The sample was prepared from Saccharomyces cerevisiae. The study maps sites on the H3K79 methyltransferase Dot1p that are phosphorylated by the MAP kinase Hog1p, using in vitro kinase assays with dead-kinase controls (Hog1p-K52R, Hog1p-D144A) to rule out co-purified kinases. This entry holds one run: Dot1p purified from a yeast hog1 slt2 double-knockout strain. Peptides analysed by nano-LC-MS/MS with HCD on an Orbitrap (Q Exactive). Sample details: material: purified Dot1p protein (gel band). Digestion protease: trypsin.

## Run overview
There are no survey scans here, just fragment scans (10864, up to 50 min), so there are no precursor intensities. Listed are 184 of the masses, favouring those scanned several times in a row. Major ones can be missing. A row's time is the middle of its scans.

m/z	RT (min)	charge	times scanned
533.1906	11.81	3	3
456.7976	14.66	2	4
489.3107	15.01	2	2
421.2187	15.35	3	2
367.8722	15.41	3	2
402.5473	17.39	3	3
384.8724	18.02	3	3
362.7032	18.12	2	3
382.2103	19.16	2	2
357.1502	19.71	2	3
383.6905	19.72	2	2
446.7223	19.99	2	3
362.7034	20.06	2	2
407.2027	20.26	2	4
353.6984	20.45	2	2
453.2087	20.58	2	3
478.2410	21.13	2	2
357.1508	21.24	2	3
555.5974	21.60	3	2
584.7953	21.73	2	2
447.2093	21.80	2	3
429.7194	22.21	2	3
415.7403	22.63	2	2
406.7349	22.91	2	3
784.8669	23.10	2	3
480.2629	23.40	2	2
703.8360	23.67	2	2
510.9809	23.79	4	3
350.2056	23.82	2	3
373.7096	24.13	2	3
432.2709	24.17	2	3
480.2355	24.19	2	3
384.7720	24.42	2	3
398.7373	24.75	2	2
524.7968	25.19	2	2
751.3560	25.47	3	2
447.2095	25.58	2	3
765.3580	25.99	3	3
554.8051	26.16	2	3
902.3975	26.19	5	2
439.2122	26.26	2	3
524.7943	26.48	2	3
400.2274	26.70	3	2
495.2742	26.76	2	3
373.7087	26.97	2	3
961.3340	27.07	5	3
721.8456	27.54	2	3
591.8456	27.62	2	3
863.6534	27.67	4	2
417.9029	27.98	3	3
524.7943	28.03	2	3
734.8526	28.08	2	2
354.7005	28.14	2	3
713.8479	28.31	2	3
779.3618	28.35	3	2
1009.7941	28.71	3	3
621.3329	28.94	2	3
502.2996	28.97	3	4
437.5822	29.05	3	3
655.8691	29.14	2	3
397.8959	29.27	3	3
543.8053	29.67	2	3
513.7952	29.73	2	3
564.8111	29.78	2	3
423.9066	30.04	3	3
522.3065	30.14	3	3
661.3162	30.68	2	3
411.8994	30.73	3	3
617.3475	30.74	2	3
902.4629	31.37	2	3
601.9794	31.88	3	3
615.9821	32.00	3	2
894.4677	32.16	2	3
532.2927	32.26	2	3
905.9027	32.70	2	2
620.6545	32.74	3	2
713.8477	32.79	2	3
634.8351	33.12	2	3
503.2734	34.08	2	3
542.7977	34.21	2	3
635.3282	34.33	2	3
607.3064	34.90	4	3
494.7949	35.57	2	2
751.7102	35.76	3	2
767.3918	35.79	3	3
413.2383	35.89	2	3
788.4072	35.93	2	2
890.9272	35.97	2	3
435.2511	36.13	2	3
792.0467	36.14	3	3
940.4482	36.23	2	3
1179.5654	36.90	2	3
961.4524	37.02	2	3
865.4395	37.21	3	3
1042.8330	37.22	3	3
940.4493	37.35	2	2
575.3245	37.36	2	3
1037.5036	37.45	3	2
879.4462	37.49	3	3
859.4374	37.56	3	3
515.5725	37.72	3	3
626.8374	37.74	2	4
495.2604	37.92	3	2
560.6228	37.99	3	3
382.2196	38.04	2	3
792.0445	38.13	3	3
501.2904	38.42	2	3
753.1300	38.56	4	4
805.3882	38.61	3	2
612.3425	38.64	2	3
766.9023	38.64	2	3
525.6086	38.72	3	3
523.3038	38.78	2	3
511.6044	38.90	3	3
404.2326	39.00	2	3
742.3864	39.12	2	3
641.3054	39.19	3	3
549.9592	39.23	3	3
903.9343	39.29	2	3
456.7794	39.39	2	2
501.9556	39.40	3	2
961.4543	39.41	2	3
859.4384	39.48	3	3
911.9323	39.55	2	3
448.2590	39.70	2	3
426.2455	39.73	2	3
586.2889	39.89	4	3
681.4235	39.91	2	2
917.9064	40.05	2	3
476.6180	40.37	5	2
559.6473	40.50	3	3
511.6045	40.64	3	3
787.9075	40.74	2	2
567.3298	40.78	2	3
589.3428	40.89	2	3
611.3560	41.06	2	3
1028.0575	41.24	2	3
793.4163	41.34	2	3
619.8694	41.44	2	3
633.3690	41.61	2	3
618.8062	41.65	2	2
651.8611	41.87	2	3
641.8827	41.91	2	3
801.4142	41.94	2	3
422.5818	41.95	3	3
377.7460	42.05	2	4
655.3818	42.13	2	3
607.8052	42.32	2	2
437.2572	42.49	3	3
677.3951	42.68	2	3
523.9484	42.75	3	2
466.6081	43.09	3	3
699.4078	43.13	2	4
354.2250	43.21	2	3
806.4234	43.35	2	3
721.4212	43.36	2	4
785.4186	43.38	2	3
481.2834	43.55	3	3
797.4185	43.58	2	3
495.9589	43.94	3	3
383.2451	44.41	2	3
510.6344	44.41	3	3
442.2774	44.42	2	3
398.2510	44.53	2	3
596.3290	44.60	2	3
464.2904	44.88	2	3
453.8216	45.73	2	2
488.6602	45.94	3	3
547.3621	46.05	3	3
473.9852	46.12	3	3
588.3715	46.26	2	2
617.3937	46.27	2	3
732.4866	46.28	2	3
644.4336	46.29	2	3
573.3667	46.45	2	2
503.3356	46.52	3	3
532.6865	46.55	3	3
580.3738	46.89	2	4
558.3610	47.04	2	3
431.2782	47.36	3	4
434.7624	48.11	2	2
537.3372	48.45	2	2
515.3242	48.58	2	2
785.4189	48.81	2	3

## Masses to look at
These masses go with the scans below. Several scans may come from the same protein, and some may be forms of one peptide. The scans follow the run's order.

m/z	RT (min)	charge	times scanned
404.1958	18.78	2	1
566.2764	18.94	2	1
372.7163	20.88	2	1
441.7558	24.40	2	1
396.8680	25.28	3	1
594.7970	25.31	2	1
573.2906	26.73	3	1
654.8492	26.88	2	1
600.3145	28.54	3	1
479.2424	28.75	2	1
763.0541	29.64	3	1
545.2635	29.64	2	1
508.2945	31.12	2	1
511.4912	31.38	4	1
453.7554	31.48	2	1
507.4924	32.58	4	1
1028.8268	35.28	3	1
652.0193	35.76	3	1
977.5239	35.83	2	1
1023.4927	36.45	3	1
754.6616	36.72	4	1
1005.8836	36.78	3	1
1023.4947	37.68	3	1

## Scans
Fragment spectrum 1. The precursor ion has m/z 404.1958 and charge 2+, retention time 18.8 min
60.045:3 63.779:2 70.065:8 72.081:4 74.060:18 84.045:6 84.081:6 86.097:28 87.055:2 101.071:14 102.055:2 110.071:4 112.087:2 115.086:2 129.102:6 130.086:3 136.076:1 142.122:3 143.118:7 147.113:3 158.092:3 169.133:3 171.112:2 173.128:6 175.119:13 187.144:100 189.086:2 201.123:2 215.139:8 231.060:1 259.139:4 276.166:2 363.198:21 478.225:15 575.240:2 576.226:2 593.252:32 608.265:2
Peak annotations: immonium S = 60.05 | a1 = 74.06 | immonium L/I = 86.10 | immonium R-NH3 = 112.09 | y1-NH3 = 158.09 | y1 = 175.12 | a2 = 187.14 | internal ST = 189.09 | b2 = 215.14 | internal DD = 231.06 | y2-NH3 = 259.14 | y2 = 276.17 | y3 = 363.20 | y4 = 478.23 | y5-H2O = 575.24 | y5-NH3 = 576.23 | y5 = 593.25
Shortlist:
  TLDDSTR (0.99)
From: DUB-associated factor 1 (DUF1, Q99247)

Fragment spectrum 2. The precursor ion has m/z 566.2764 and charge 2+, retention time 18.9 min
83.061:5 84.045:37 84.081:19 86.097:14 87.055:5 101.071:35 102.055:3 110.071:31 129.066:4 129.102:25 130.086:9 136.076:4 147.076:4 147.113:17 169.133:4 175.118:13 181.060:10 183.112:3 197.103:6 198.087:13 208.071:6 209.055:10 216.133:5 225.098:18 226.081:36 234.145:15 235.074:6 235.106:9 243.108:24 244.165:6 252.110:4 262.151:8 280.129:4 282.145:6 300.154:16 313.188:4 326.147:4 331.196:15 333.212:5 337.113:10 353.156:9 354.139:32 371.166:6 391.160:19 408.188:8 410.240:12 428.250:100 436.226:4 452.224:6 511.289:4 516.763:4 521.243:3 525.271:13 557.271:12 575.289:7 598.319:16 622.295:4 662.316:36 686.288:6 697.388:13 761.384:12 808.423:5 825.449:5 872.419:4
Peak annotations: immonium Q-NH3 = 84.05 | immonium K-NH3 = 84.08 | immonium N = 87.06 | a1 = 101.07 | y1-H2O = 129.10 | y1-NH3 = 130.09 | y1 = 147.11 | y2-H2O = 216.13 | b2-H2O = 225.10 | b2-NH3 = 226.08 | y2 = 234.15 | internal SM(ox) = 235.07 | b2 = 243.11 | internal PPS = 282.15 | y3-H2O = 313.19 | y3 = 331.20 | b3-H2O = 353.16 | b3-NH3 = 354.14 | b3 = 371.17 | y4-H2O = 410.24 | y4 = 428.25 | b4-H2O = 452.22 | y5-CH4SO = 511.29 | b5 = 557.27 | y5 = 575.29 | y6-CH4SO = 598.32 | y6 = 662.32 | b6-H2O = 686.29 | y7-CH4SO = 697.39 | y7 = 761.38 | y8-CH4SO = 825.45 | y8-NH3 = 872.42
Shortlist:
  QNQVSM(ox)PPSK (0.99)
From: Myosin-3 (MYO3, P36006)

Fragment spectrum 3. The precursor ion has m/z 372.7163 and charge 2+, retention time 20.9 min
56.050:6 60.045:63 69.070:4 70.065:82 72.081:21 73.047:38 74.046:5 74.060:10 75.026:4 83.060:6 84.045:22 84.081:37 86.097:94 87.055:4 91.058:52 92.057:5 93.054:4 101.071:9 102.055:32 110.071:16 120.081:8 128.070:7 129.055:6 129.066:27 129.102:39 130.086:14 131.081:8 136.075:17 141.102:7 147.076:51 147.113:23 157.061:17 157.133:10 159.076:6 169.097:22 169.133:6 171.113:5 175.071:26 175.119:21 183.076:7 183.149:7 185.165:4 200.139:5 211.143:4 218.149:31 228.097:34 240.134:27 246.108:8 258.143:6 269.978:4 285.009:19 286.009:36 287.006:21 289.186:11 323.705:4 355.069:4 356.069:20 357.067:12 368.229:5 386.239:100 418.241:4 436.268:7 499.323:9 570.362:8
Peak annotations: a1 = 60.05 | immonium P = 70.07 | immonium K-NH3 = 84.08 | immonium L/I = 86.10 | y1-H2O = 129.10 | y1-NH3 = 130.09 | internal SA-CO = 131.08 | internal PA-CO = 141.10 | a2 = 147.08 | y1 = 147.11 | b2-H2O = 157.06 | internal SA = 159.08 | internal PA = 169.10 | b2 = 175.07 | internal IP-CO = 183.15 | y2-H2O = 200.14 | internal IP = 211.14 | y2 = 218.15 | b3-H2O = 228.10 | internal PAA = 240.13 | b3 = 246.11 | y3 = 289.19 | y4-H2O = 368.23 | y4 = 386.24 | y5 = 499.32 | y6 = 570.36
Shortlist:
  SSAIPAAK (0.99)
From: Myosin-3 (MYO3, P36006)

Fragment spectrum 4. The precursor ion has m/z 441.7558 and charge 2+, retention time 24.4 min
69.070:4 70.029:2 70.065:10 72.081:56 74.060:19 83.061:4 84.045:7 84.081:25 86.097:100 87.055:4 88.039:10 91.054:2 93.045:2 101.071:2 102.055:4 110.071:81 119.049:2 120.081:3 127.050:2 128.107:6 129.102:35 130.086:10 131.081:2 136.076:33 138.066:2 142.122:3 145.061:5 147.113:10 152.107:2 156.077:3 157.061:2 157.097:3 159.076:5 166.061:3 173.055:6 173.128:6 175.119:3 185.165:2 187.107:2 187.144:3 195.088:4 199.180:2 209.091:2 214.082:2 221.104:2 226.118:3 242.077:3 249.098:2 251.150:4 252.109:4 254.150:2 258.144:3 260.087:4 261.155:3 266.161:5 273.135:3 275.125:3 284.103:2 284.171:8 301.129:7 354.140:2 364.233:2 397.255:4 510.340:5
Peak annotations: immonium K-NH3 = 84.08 | immonium L/I = 86.10 | a1 = 88.04 | immonium H = 110.07 | y1-H2O = 129.10 | y1-NH3 = 130.09 | a2 = 145.06 | y1 = 147.11 | b2 = 173.06 | b3-H2O = 242.08 | internal LH = 251.15 | internal GSI = 258.14 | b3 = 260.09 | y2-H2O = 266.16 | y2 = 284.17 | internal ILH = 364.23 | y3 = 397.26 | y4 = 510.34
Shortlist:
  DGSIILHK (0.99)
From: DUB-associated factor 1 (DUF1, Q99247)

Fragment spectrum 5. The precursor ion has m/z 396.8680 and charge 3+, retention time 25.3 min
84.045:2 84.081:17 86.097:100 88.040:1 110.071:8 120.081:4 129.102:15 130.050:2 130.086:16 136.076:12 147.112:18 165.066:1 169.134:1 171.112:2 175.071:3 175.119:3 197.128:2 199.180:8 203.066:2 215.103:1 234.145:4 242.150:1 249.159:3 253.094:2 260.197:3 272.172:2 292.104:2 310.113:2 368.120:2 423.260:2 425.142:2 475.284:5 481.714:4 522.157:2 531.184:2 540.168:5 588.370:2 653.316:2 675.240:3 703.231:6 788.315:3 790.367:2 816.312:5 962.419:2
Peak annotations: immonium K-NH3 = 84.08 | immonium L/I = 86.10 | immonium D = 88.04 | immonium H = 110.07 | y1-H2O = 129.10 | y1-NH3 = 130.09 | immonium Y = 136.08 | y1 = 147.11 | internal IG = 171.11 | a2 = 199.18 | internal DH = 253.09 | y2 = 260.20 | internal GDH = 310.11 | internal DHD = 368.12 | y3 = 423.26 | internal GDHD = 425.14 | y8^2 = 481.71 | internal HDDY = 531.18 | y5 = 653.32 | y6 = 790.37 | y8 = 962.42
Shortlist:
  IIGDHDDYIK (0.99)
From: DUB-associated factor 1 (DUF1, Q99247)

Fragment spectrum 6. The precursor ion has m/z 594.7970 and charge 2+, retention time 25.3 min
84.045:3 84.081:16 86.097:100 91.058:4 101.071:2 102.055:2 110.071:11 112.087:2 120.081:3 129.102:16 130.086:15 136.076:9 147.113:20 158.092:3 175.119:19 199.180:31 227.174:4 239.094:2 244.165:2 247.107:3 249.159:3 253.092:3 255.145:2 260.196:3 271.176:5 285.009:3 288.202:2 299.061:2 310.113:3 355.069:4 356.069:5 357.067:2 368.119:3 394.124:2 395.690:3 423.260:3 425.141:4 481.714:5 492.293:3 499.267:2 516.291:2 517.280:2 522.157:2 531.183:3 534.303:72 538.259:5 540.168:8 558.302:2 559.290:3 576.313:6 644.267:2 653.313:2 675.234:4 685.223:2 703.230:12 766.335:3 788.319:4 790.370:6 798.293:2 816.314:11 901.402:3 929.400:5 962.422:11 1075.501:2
Same neutral mass as scan 5, in a different charge state and at about the same time. Shared peaks include that scan's y1, y2, y3, y5, y6, y8 and y8^2.
Peak annotations: immonium K-NH3 = 84.08 | immonium L/I = 86.10 | immonium H = 110.07 | y1-H2O = 129.10 | y1-NH3 = 130.09 | immonium Y = 136.08 | y1 = 147.11 | a2 = 199.18 | b2 = 227.17 | internal DH = 253.09 | y2 = 260.20 | internal GDH = 310.11 | internal DHD = 368.12 | internal DDY = 394.12 | y6^2 = 395.69 | y3 = 423.26 | internal GDHD = 425.14 | y8^2 = 481.71 | internal HDDY = 531.18 | y9^2 = 538.26 | y5 = 653.31 | b7 = 766.34 | y6 = 790.37 | a8 = 901.40 | b8 = 929.40 | y8 = 962.42 | y9 = 1075.50
Shortlist:
  IIGDHDDYIK (0.99)
From: DUB-associated factor 1 (DUF1, Q99247)

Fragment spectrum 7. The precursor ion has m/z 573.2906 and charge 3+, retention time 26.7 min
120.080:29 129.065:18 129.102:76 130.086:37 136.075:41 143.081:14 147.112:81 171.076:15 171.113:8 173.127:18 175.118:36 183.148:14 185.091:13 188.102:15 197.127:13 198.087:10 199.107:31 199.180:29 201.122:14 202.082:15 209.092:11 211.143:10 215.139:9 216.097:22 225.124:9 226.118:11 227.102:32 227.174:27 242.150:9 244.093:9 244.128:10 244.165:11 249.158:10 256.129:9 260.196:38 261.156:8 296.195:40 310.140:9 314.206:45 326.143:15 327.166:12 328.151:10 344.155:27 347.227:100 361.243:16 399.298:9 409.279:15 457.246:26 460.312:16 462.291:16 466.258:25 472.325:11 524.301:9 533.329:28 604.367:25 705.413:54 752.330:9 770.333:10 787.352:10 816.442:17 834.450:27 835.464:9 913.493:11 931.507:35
Peak annotations: y1-H2O = 129.10 | y1-NH3 = 130.09 | y1 = 147.11 | a2 = 188.10 | b2-H2O = 198.09 | b2 = 216.10 | internal TAA-H2O = 226.12 | internal TAA = 244.13 | y2 = 260.20 | internal PET-H2O = 310.14 | b3-H2O = 326.14 | internal PET = 328.15 | b3 = 344.16 | y3 = 361.24 | y4 = 462.29 | y9^2 = 466.26 | y5 = 533.33 | y6 = 604.37 | y7 = 705.41 | b7-NH3 = 770.33 | b7 = 787.35 | y8-H2O = 816.44 | y8 = 834.45 | y9-H2O = 913.49 | y9 = 931.51
Shortlist:
  NTQLSNEPETAATTIK (0.99)
From: DUB-associated factor 1 (DUF1, Q99247)

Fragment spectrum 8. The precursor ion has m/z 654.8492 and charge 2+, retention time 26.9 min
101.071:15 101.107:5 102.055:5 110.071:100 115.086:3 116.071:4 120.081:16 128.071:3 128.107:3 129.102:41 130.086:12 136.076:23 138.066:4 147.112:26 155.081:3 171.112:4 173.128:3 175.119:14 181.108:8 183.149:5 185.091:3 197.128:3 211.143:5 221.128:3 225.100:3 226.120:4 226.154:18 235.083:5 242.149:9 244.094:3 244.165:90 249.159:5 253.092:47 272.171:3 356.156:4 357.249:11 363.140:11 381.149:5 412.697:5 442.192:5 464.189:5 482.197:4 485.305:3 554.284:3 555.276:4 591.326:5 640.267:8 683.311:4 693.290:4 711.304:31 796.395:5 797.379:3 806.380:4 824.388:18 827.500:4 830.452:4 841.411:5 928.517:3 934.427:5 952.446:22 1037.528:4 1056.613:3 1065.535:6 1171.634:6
Peak annotations: immonium Q = 101.07 | immonium K = 101.11 | immonium H = 110.07 | y1-H2O = 129.10 | y1-NH3 = 130.09 | y1 = 147.11 | internal LP-CO = 183.15 | internal LP = 211.14 | a2 = 225.10 | y2-H2O = 226.15 | b2-H2O = 235.08 | internal LQ = 242.15 | internal DQ = 244.09 | y2 = 244.17 | b2 = 253.09 | b7^2 = 356.16 | y3 = 357.25 | b3-H2O = 363.14 | b3 = 381.15 | b8^2 = 412.70 | b4-H2O = 464.19 | b4 = 482.20 | y4 = 485.31 | b6 = 640.27 | a7 = 683.31 | b7-H2O = 693.29 | b7 = 711.30 | a8 = 796.40 | b8-H2O = 806.38 | b8 = 824.39 | y8 = 827.50 | b9-H2O = 934.43 | b9 = 952.45 | a10 = 1037.53 | b10 = 1065.54 | y11 = 1171.63
Shortlist:
  HDQTTGALQLPK (0.99)
From: DUB-associated factor 1 (DUF1, Q99247)

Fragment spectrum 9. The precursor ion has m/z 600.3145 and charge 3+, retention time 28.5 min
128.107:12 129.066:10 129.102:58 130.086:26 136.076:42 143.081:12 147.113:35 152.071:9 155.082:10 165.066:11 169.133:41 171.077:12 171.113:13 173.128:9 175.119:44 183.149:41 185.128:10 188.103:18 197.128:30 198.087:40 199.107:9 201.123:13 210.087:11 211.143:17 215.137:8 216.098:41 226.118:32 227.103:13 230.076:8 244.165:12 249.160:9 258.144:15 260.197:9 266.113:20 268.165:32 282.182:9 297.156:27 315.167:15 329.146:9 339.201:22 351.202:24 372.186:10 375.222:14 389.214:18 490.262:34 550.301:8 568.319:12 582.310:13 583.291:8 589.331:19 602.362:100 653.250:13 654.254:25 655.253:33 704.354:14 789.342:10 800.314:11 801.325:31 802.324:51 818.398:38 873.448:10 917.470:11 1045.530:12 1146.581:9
Peak annotations: y1-H2O = 129.10 | y1-NH3 = 130.09 | y1 = 147.11 | a2 = 188.10 | b2-H2O = 198.09 | b2 = 216.10 | y2-NH3 = 258.14 | internal PVA = 268.17 | b3-H2O = 297.16 | b3 = 315.17 | internal VND = 329.15 | internal PVAA = 339.20 | y3-NH3 = 372.19 | y3 = 389.21 | y4 = 490.26 | y5 = 589.33 | y6 = 704.35 | y7 = 818.40 | y8 = 917.47 | y10 = 1045.53 | y11 = 1146.58
Shortlist:
  NTVPVAATGAVNDVTNQK (0.99)
From: Myosin-3 (MYO3, P36006)

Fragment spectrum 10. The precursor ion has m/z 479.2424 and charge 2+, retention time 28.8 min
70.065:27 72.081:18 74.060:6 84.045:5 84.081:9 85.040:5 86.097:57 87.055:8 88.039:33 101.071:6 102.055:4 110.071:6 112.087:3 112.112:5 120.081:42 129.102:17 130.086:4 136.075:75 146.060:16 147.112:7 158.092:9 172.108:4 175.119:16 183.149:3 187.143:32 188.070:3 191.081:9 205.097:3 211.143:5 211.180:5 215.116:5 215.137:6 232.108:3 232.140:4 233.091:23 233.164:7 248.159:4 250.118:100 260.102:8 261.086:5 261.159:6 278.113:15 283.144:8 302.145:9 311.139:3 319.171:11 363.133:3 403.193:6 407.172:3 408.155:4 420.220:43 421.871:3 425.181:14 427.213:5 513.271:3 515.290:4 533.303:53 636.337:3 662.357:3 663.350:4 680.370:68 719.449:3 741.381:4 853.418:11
Peak annotations: immonium T = 74.06 | immonium L/I = 86.10 | a1 = 87.06 | immonium R-NH3 = 112.09 | immonium F = 120.08 | immonium Y = 136.08 | y1-NH3 = 158.09 | y1 = 175.12 | internal LT-CO = 187.14 | y2-NH3 = 215.12 | internal LT = 215.14 | y2 = 232.14 | internal FL-CO = 233.16 | a2 = 250.12 | b2-H2O = 260.10 | b2-NH3 = 261.09 | internal FL = 261.16 | b2 = 278.11 | internal YF-CO = 283.14 | y3-NH3 = 302.15 | internal YF = 311.14 | y3 = 319.17 | y4-NH3 = 403.19 | b3-H2O = 407.17 | b3-NH3 = 408.16 | y4 = 420.22 | b3 = 425.18 | y5-H2O = 515.29 | y5 = 533.30 | y6-H2O = 662.36 | y6-NH3 = 663.35 | y6 = 680.37
Shortlist:
  NYFLTSGR (0.99)
From: DUB-associated factor 1 (DUF1, Q99247)

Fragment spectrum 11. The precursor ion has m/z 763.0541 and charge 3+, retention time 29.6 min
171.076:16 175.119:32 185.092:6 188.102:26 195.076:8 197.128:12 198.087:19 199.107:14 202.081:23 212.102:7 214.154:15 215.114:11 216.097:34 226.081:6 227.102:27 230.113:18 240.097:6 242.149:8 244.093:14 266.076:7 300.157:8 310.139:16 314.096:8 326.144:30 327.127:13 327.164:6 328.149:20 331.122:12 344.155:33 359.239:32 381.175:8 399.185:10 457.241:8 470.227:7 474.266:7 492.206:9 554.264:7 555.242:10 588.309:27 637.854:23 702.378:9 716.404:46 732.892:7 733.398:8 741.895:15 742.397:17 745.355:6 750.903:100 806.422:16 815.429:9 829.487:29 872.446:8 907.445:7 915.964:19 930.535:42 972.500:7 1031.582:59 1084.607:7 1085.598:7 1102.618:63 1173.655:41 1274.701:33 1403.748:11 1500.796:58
Relative to scan 7, the neutral mass is about 569.29 Da heavier. Shared peaks include scan 7's b2 and b3. Moved by the same mass: that scan's y1 to 716.40 (y6 here), y2 to 829.49 (y7 here), y3 to 930.54 (y8 here), y4 to 1031.58 (y9 here), y5 to 1102.62 (y10 here).
Peak annotations: y1 = 175.12 | a2 = 188.10 | b2-H2O = 198.09 | internal EP-CO = 199.11 | internal SN = 202.08 | internal TQ-H2O = 212.10 | internal QL-CO = 214.15 | b2 = 216.10 | internal NE-H2O = 226.08 | internal EP = 227.10 | internal TQ = 230.11 | internal QL = 242.15 | internal NE = 244.09 | internal DAI = 300.16 | internal PET-H2O = 310.14 | b3-H2O = 326.14 | b3-NH3 = 327.13 | internal PET = 328.15 | internal SNE = 331.12 | b3 = 344.16 | y3 = 359.24 | internal PETA = 399.19 | b4 = 457.24 | internal PETAA = 470.23 | y4 = 474.27 | y5 = 588.31 | y12^2 = 637.85 | y13^2 = 702.38 | y6 = 716.40 | y14-H2O^2 = 741.90 | y14-H2O^2 M+1 = 742.40 | y14^2 = 750.90 | y15-H2O^2 = 806.42 | y15^2 = 815.43 | y7 = 829.49 | y16^2 = 872.45 | b17^2 = 907.45 | y17^2 = 915.96 | y8 = 930.54 | y18^2 = 972.50 | y9 = 1031.58 | y10-H2O = 1084.61 | y10-NH3 = 1085.60 | y10 = 1102.62 | y11 = 1173.66 | y12 = 1274.70 | y13 = 1403.75 | y14 = 1500.80
Shortlist:
  NTQLSNEPETAATTIKNDAIR (0.99)
From: DUB-associated factor 1 (DUF1, Q99247)

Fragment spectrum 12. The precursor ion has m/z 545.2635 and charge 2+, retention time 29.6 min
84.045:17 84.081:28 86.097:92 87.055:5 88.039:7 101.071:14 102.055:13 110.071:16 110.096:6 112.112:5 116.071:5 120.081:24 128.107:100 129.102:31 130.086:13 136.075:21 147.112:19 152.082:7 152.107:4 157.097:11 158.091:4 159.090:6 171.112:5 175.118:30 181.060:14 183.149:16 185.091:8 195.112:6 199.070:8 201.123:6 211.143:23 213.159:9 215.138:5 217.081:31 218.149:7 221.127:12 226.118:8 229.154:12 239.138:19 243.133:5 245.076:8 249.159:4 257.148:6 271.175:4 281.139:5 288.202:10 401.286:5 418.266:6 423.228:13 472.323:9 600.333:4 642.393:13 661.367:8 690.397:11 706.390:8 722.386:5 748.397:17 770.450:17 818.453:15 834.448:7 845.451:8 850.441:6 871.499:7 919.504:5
Peak annotations: immonium E-H2O = 84.05 | immonium K-NH3 = 84.08 | immonium L/I = 86.10 | a1 = 88.04 | immonium E = 102.06 | y1-H2O = 129.10 | y1-NH3 = 130.09 | y1 = 147.11 | immonium W = 159.09 | y2-NH3 = 201.12 | a2 = 217.08 | y2 = 218.15 | b2 = 245.08 | y4 = 418.27 | y8^2 = 423.23 | y6 = 661.37 | y7 = 748.40 | y8 = 845.45
Shortlist:
  DEPSGWSLAK (0.99)
From: Myosin-3 (MYO3, P36006)

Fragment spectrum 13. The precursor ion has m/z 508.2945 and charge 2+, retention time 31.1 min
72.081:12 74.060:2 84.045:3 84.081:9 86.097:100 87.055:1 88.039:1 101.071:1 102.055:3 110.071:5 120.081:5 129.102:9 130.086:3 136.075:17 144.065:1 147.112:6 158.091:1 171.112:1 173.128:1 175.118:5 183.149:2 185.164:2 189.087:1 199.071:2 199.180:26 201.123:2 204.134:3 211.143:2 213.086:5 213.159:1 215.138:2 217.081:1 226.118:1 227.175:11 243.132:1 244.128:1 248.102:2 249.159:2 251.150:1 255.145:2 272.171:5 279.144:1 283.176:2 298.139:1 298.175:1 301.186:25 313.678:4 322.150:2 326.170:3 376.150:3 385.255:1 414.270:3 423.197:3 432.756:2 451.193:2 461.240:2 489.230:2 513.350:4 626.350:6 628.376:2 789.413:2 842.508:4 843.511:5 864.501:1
Peak annotations: immonium K-NH3 = 84.08 | immonium L/I = 86.10 | immonium D = 88.04 | y1-H2O = 129.10 | y1-NH3 = 130.09 | immonium Y = 136.08 | y1 = 147.11 | internal IP-CO = 183.15 | a2 = 199.18 | y2 = 204.13 | internal IP = 211.14 | internal PD = 213.09 | b2 = 227.18 | y3-H2O = 283.18 | y3 = 301.19 | y6^2 = 313.68 | internal PDI = 326.17 | internal YPD = 376.15 | y4 = 414.27 | internal LYPD = 489.23 | y6 = 626.35 | y7 = 789.41
Shortlist:
  ILYPDIPGK (0.99)
From: DUB-associated factor 1 (DUF1, Q99247)

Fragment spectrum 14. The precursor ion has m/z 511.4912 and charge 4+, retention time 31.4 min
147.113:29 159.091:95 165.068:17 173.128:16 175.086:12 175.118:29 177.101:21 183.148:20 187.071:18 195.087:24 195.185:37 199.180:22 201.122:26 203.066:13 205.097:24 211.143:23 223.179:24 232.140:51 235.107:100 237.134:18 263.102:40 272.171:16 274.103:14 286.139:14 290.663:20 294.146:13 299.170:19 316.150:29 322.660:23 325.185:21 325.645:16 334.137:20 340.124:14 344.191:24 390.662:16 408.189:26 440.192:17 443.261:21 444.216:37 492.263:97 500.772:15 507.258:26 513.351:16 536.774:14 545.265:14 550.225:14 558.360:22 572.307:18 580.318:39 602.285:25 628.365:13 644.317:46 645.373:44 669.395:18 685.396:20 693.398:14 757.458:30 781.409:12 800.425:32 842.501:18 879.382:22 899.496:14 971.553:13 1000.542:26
Peak annotations: y1 = 147.11 | immonium W = 159.09 | y5-CH4SO^2 = 290.66 | y2 = 294.15 | y5^2 = 322.66 | y3-CH4SO = 344.19 | y3 = 408.19 | y4-CH4SO = 443.26 | y4 = 507.26 | y9^2 = 536.77 | y5-CH4SO = 580.32 | y5 = 644.32 | y6-CH4SO = 693.40
Shortlist:
  M(ox)QVHSDWASDLIHVNM(ox)K (0.85)
  other (0.15)
From: DUB-associated factor 1 (DUF1, Q99247)
Probable co-eluting peptide: FGEVVTVDLKPDGR (3+), giving y1 = 175.12 | b2 = 205.10 | y2 = 232.14 | b3 = 334.14 | y4 = 444.22 | y6 = 685.40 | y7 = 800.43 | y8 = 899.50 | y9 = 1000.54

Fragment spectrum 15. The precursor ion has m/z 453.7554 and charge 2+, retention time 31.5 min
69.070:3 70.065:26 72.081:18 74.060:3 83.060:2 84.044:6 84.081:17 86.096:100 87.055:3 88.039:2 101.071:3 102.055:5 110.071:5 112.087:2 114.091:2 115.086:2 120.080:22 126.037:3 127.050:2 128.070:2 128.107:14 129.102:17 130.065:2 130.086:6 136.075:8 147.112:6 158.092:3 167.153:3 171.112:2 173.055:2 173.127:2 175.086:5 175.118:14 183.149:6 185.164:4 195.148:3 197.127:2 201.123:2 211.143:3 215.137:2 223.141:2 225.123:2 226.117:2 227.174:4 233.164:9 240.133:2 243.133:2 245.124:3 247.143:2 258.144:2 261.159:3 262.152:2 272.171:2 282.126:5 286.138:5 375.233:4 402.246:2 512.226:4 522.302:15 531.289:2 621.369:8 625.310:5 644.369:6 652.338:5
Peak annotations: immonium V = 72.08 | immonium L/I = 86.10 | immonium D = 88.04 | immonium R-NH3 = 112.09 | immonium F = 120.08 | y1-NH3 = 158.09 | b2 = 173.06 | internal IS-CO = 173.13 | y1 = 175.12 | internal IS = 201.12 | internal FI-CO = 233.16 | y2-NH3 = 245.12 | internal VF = 247.14 | a3 = 258.14 | internal FI = 261.16 | y2 = 262.15 | b3 = 286.14 | y3 = 375.23 | y4 = 522.30 | y5 = 621.37
Shortlist:
  GDIVFISR (0.99)
From: Myosin-3 (MYO3, P36006)

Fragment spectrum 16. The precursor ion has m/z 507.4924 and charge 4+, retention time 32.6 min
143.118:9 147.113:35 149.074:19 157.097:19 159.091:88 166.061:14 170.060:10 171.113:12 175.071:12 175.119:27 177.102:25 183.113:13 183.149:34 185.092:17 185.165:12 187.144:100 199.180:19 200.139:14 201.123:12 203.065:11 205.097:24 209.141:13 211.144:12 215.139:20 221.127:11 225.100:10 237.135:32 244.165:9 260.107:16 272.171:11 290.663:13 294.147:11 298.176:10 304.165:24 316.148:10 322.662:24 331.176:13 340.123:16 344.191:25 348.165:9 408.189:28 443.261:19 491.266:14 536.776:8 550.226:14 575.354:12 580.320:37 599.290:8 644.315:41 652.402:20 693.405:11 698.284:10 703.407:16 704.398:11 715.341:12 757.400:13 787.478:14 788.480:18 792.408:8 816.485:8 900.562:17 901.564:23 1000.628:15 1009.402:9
Compared with scan 14, this peptide measures about 16.00 Da lighter. The peaks in common include that scan's y1, y2, y3, y5, y5^2 and y9^2.
Peak annotations: y1 = 147.11 | immonium W = 159.09 | b2 = 260.11 | y5-CH4SO^2 = 290.66 | y2 = 294.15 | internal SDL = 316.15 | y5^2 = 322.66 | a3 = 331.18 | internal HSD = 340.12 | y3-CH4SO = 344.19 | y3 = 408.19 | y4-CH4SO = 443.26 | y9^2 = 536.78 | y5-CH4SO = 580.32 | y5 = 644.32 | y6-CH4SO = 693.41 | b6 = 698.28 | y6 = 757.40
Shortlist:
  MQVHSDWASDLIHVNM(ox)K (0.99)
From: DUB-associated factor 1 (DUF1, Q99247)

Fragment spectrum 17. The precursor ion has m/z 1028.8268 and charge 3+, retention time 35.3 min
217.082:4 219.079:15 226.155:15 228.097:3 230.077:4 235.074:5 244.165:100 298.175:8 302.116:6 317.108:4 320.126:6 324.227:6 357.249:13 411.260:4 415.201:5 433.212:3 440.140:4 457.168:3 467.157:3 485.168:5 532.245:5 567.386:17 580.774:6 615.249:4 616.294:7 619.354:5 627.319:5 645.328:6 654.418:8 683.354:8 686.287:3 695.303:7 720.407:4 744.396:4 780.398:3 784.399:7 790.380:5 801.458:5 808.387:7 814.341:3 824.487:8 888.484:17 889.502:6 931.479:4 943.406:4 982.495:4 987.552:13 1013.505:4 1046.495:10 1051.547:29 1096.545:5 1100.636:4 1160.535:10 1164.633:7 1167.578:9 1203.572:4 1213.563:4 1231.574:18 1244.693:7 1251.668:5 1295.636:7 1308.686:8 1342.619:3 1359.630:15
Peak annotations: internal DT = 217.08 | b2 = 219.08 | y2-H2O = 226.16 | internal DN = 230.08 | internal SM(ox) = 235.07 | y2 = 244.17 | internal SPI = 298.18 | b3-H2O = 302.12 | internal SND = 317.11 | b3 = 320.13 | internal PII = 324.23 | y3 = 357.25 | internal SPII = 411.26 | b4-H2O = 415.20 | b4 = 433.21 | internal YSM(ox)S = 485.17 | y5 = 567.39 | b10^2 = 580.77 | b11^2 = 616.29 | b6-CH4SO = 619.35 | y6 = 654.42 | b6 = 683.35 | b7-CH4SO = 720.41 | b7 = 784.40 | y7 = 801.46 | y8-CH4SO = 824.49 | y8 = 888.48 | b9-CH4SO = 982.50 | y9-CH4SO = 987.55 | b9 = 1046.50 | y9 = 1051.55 | b10-CH4SO = 1096.55 | y10-CH4SO = 1100.64 | b10 = 1160.54 | y10 = 1164.63 | b11-CH4SO = 1167.58 | b11-H2O = 1213.56 | b11 = 1231.57 | y12-CH4SO = 1244.69 | y11 = 1251.67 | b12-CH4SO = 1295.64 | y12 = 1308.69 | b12-NH3 = 1342.62 | b12 = 1359.63
Shortlist:
  M(ox)ATLLHTFDNAQSNDTGSIYSM(ox)SPIIPK (0.99)
From: DUB-associated factor 1 (DUF1, Q99247)

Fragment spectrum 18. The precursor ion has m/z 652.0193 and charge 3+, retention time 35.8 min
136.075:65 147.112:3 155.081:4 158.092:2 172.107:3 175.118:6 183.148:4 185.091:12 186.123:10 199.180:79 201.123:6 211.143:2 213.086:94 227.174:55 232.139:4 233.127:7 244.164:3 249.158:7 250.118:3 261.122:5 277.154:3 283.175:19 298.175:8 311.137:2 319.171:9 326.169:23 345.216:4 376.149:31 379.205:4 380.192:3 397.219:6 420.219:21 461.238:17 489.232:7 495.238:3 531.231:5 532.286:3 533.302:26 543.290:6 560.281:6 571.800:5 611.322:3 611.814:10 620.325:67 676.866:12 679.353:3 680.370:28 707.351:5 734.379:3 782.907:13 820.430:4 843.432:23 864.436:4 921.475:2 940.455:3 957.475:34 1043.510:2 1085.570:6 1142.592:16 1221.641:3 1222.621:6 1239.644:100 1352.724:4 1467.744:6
Relative to scan 13, this peptide measures about 938.46 Da heavier. Recurring here: scan 13's b2. Shifted by that mass, divided by the ion's charge: scan 13's y1 to 1085.57 (y9 here), y2 to 1142.59 (y10 here), y3 to 1239.64 (y11 here), y4 to 1352.72 (y12 here), y6^2 to 782.91 (y14^2 here).
Peak annotations: immonium Y = 136.08 | internal PG = 155.08 | y1-NH3 = 158.09 | y1 = 175.12 | internal IP-CO = 183.15 | internal PD-CO = 185.09 | internal GK = 186.12 | a2 = 199.18 | internal IP = 211.14 | internal PD = 213.09 | b2 = 227.17 | y2 = 232.14 | internal YP-CO = 233.13 | internal LY-CO = 249.16 | internal YP = 261.12 | internal LY = 277.15 | internal PGK = 283.18 | internal YF = 311.14 | y3 = 319.17 | internal PDI = 326.17 | internal YPD = 376.15 | internal PGKN = 397.22 | y4 = 420.22 | internal LYPD = 489.23 | y5 = 533.30 | y9^2 = 543.29 | internal PGKNY = 560.28 | y10^2 = 571.80 | y11-H2O^2 = 611.32 | y11-NH3^2 = 611.81 | y11^2 = 620.33 | y12^2 = 676.87 | y6 = 680.37 | internal PGKNYF = 707.35 | y13^2 = 734.38 | y14^2 = 782.91 | y7 = 843.43 | y15^2 = 864.44 | y8-NH3 = 940.46 | y8 = 957.48 | y9 = 1085.57 | y10 = 1142.59 | y11-H2O = 1221.64 | y11-NH3 = 1222.62 | y11 = 1239.64 | y12 = 1352.72 | y13 = 1467.74
Shortlist:
  ILYPDIPGKNYFLTSGR (0.99)
From: DUB-associated factor 1 (DUF1, Q99247)

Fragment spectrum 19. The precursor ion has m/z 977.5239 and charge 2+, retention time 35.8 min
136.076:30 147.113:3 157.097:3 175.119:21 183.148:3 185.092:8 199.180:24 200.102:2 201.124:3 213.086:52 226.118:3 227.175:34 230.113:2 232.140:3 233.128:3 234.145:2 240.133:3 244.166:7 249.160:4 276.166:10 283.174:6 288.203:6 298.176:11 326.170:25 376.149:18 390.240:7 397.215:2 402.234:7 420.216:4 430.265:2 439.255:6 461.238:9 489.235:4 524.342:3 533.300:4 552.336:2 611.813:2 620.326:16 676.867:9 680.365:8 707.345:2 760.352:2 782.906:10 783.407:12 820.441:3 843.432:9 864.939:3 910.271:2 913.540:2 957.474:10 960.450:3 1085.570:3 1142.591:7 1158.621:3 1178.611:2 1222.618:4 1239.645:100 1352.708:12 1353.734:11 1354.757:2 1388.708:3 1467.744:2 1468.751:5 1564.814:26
Same neutral mass as scan 18, in a different charge state and at about the same time. Recurring here: scan 18's y8, y9, y10, y11, y11^2, y12^2, y13 and y14^2.
Peak annotations: immonium Y = 136.08 | y1 = 175.12 | internal PD-CO = 185.09 | a2 = 199.18 | internal PD = 213.09 | b2 = 227.18 | y2 = 232.14 | internal PGK = 283.17 | internal PDI = 326.17 | internal YPD = 376.15 | b3 = 390.24 | internal PGKN = 397.22 | y4 = 420.22 | internal LYPD = 489.24 | y5 = 533.30 | y11-NH3^2 = 611.81 | y11^2 = 620.33 | y12^2 = 676.87 | y6 = 680.37 | internal PGKNYF = 707.35 | y14^2 = 782.91 | y14^2 M+1 = 783.41 | y7 = 843.43 | y8 = 957.47 | y9 = 1085.57 | y10 = 1142.59 | y11-NH3 = 1222.62 | y11 = 1239.65 | y13 = 1467.74 | y14 = 1564.81
Shortlist:
  ILYPDIPGKNYFLTSGR (0.99)
From: DUB-associated factor 1 (DUF1, Q99247)

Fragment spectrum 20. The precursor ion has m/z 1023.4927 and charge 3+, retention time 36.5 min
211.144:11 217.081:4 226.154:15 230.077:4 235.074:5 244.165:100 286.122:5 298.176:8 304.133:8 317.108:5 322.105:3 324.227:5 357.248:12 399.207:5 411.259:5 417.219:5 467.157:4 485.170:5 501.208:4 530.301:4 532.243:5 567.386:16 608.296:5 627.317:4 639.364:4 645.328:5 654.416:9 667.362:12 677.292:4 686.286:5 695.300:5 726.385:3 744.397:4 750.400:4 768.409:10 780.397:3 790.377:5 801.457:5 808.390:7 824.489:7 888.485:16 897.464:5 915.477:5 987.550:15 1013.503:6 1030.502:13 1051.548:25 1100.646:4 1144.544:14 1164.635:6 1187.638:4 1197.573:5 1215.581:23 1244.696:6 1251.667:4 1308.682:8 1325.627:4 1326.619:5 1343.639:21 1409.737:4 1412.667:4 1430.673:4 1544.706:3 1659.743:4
Compared with scan 17, the neutral mass is about 16.00 Da lighter. Recurring here: scan 17's y5, y6, y7, y8, y9, y10, y11 and y12. Moved by the same mass: that scan's b3 to 304.13, b4 to 417.22, b6 to 667.36, b7 to 768.41, b9 to 1030.50.
Peak annotations: internal PI = 211.14 | internal DT = 217.08 | y2-H2O = 226.15 | internal DN = 230.08 | internal SM(ox) = 235.07 | y2 = 244.17 | b3-H2O = 286.12 | internal SPI = 298.18 | b3 = 304.13 | internal SND = 317.11 | internal SM(ox)S = 322.11 | internal PII = 324.23 | y3 = 357.25 | b4-H2O = 399.21 | internal SPII = 411.26 | b4 = 417.22 | internal YSM(ox)S = 485.17 | internal HTFD = 501.21 | b5 = 530.30 | y5 = 567.39 | b11^2 = 608.30 | a6 = 639.36 | y6 = 654.42 | b6 = 667.36 | b7-H2O = 750.40 | b7 = 768.41 | y7 = 801.46 | y8-CH4SO = 824.49 | y8 = 888.49 | b8-H2O = 897.46 | b8 = 915.48 | y9-CH4SO = 987.55 | b9 = 1030.50 | y9 = 1051.55 | b10 = 1144.54 | y10 = 1164.64 | b11-H2O = 1197.57 | b11 = 1215.58 | y11 = 1251.67 | y12 = 1308.68 | b12-H2O = 1325.63 | y24^2 = 1326.62 | b12 = 1343.64 | y13 = 1409.74 | b13-H2O = 1412.67 | b13 = 1430.67 | b14 = 1544.71 | b15 = 1659.74
Shortlist:
  MATLLHTFDNAQSNDTGSIYSM(ox)SPIIPK (0.99)
From: DUB-associated factor 1 (DUF1, Q99247)

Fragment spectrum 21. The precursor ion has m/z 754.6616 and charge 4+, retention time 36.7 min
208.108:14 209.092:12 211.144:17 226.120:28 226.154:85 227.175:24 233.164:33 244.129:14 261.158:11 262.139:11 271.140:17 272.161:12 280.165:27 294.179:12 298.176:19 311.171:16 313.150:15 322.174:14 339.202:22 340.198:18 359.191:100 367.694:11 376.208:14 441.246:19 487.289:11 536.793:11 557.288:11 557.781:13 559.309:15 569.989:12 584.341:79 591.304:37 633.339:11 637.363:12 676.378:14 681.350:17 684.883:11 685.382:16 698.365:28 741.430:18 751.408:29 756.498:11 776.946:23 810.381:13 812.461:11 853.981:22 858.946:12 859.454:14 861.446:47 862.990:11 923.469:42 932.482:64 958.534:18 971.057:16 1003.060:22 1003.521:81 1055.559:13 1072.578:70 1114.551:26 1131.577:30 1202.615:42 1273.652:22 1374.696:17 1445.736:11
Peak annotations: b2-H2O = 208.11 | b2-NH3 = 209.09 | internal PL = 211.14 | b2 = 226.12 | internal KP = 226.15 | y2-H2O = 244.13 | y2 = 262.14 | internal AAQ = 271.14 | internal SLA = 272.16 | internal LPS-H2O = 280.17 | internal LPS = 298.18 | internal PVN = 311.17 | internal PSQ = 313.15 | b3-NH3 = 322.17 | b3 = 339.20 | internal NPK = 340.20 | y3 = 359.19 | internal PSQK = 441.25 | y4 = 487.29 | b10-NH3^2 = 536.79 | y10-H2O^2 = 557.29 | y10-NH3^2 = 557.78 | y5 = 584.34 | b6-H2O = 633.34 | internal PSQKPV = 637.36 | y6-NH3 = 681.35 | b13-H2O^2 = 684.88 | b13-NH3^2 = 685.38 | b14-H2O^2 = 741.43 | b15-H2O^2 = 776.95 | b16-H2O^2 = 812.46 | y17^2 = 858.95 | y17^2 M+1 = 859.45 | y7 = 861.45 | b17-H2O^2 = 862.99 | y8 = 932.48 | b9-NH3 = 958.53 | y9 = 1003.52 | b10-NH3 = 1072.58 | y10-NH3 = 1114.55 | y10 = 1131.58 | y11 = 1202.62 | y12 = 1273.65 | y13 = 1374.70 | y14 = 1445.74
Shortlist:
  QPLPSQKPVNPLSLAATAAQAAYNPKPDK (0.99)
From: Myosin-3 (MYO3, P36006)

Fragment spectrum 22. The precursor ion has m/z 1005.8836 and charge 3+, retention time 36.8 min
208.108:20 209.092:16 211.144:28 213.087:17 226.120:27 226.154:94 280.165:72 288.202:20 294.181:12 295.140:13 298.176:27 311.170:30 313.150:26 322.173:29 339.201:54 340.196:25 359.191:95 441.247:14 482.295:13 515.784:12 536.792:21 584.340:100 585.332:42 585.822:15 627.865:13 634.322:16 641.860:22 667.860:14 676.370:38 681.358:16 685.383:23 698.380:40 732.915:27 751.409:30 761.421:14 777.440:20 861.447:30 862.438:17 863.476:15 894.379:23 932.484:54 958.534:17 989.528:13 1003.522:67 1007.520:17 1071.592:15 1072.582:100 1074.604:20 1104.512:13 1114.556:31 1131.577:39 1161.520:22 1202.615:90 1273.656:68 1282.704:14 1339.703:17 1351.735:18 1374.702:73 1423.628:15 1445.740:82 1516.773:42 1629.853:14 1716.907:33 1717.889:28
The same neutral mass as scan 21, in a different charge state and at about the same time. Recurring here: scan 21's y7, y8, y9, y10, y11, y12, y13 and y14.
Peak annotations: b2-H2O = 208.11 | b2-NH3 = 209.09 | internal PL = 211.14 | internal PD = 213.09 | b2 = 226.12 | internal KP = 226.15 | internal LPS-H2O = 280.17 | internal PSQ-H2O = 295.14 | internal LPS = 298.18 | internal PVN = 311.17 | internal PSQ = 313.15 | b3-NH3 = 322.17 | b3 = 339.20 | internal NPK = 340.20 | y3 = 359.19 | internal PSQK = 441.25 | internal PLSLA = 482.30 | b10-NH3^2 = 536.79 | y5 = 584.34 | b6-NH3 = 634.32 | b12-NH3^2 = 641.86 | y6-NH3 = 681.36 | b13-NH3^2 = 685.38 | y6 = 698.38 | b15-NH3^2 = 777.44 | y7 = 861.45 | b17-NH3^2 = 863.48 | y8 = 932.48 | b9-NH3 = 958.53 | y9 = 1003.52 | b10-H2O = 1071.59 | b10-NH3 = 1072.58 | y10-NH3 = 1114.56 | y10 = 1131.58 | y11 = 1202.62 | y12 = 1273.66 | b12-NH3 = 1282.70 | y13 = 1374.70 | y14 = 1445.74 | y15 = 1516.77 | y16 = 1629.85 | y17 = 1716.91
Shortlist:
  QPLPSQKPVNPLSLAATAAQAAYNPKPDK (0.99)
From: Myosin-3 (MYO3, P36006)

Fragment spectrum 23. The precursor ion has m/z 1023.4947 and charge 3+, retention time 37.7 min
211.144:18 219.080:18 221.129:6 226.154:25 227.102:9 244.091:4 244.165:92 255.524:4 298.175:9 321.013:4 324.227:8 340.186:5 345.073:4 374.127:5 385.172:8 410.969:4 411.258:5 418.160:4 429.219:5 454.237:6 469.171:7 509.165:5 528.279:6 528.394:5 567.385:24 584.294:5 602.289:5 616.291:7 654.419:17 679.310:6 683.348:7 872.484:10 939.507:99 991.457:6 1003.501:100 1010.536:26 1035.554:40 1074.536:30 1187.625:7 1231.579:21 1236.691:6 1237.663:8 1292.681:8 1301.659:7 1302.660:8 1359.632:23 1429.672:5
The same precursor as scan 20. A modification may sit on another residue here, which would move the fragments between the two sites. Recurring here: that scan's y2, y5 and y6.
Peak annotations: b2 = 219.08 | y2-H2O = 226.15 | y2 = 244.17 | internal SPI = 298.18 | internal PII = 324.23 | internal SPII = 411.26 | internal MSPI = 429.22 | internal YSMS = 469.17 | b5-H2O = 528.28 | y5 = 567.39 | b11^2 = 616.29 | y6 = 654.42 | b6 = 683.35 | y8 = 872.48 | y9 = 1035.55 | b11 = 1231.58 | y12 = 1292.68 | b12 = 1359.63
Shortlist:
  M(ox)ATLLHTFDNAQSNDTGSIYSMSPIIPK (0.90)
From: DUB-associated factor 1 (DUF1, Q99247)

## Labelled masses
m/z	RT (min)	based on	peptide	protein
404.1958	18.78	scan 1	TLDDSTR	DUF1
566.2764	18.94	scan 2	QNQVSM(ox)PPSK	MYO3
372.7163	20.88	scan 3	SSAIPAAK	MYO3
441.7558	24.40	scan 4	DGSIILHK	DUF1
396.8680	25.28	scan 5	IIGDHDDYIK	DUF1
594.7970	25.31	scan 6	IIGDHDDYIK	DUF1
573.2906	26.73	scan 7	NTQLSNEPETAATTIK	DUF1
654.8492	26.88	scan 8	HDQTTGALQLPK	DUF1
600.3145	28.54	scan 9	NTVPVAATGAVNDVTNQK	MYO3
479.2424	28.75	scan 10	NYFLTSGR	DUF1
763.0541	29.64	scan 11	NTQLSNEPETAATTIKNDAIR	DUF1
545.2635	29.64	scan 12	DEPSGWSLAK	MYO3
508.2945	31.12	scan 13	ILYPDIPGK	DUF1
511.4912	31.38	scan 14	M(ox)QVHSDWASDLIHVNM(ox)K	DUF1
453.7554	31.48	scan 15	GDIVFISR	MYO3
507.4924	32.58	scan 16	MQVHSDWASDLIHVNM(ox)K	DUF1
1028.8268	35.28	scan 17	M(ox)ATLLHTFDNAQSNDTGSIYSM(ox)SPIIPK	DUF1
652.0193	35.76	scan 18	ILYPDIPGKNYFLTSGR	DUF1
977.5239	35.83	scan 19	ILYPDIPGKNYFLTSGR	DUF1
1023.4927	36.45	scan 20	MATLLHTFDNAQSNDTGSIYSM(ox)SPIIPK	DUF1
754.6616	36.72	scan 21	QPLPSQKPVNPLSLAATAAQAAYNPKPDK	MYO3
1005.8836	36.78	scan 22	QPLPSQKPVNPLSLAATAAQAAYNPKPDK	MYO3
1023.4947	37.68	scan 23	M(ox)ATLLHTFDNAQSNDTGSIYSMSPIIPK	DUF1

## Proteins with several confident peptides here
- Scans 1, 4, 5, 6, 7, 8, 10, 11, 13, 14, 16, 17, 18, 19, 20 and 23: 11 peptides of DUB-associated factor 1 (DUF1, Q99247). These scans cover residues 29-91, 126-135, 199-226, 276-282 and 301-312 of its 1116 residues.
- Scans 2, 3, 9, 12, 15, 21 and 22: 6 peptides of Myosin-3 (MYO3, P36006). These scans cover residues 1007-1035, 1041-1048, 1079-1088, 1145-1162 and 1185-1202 of its 1272 residues.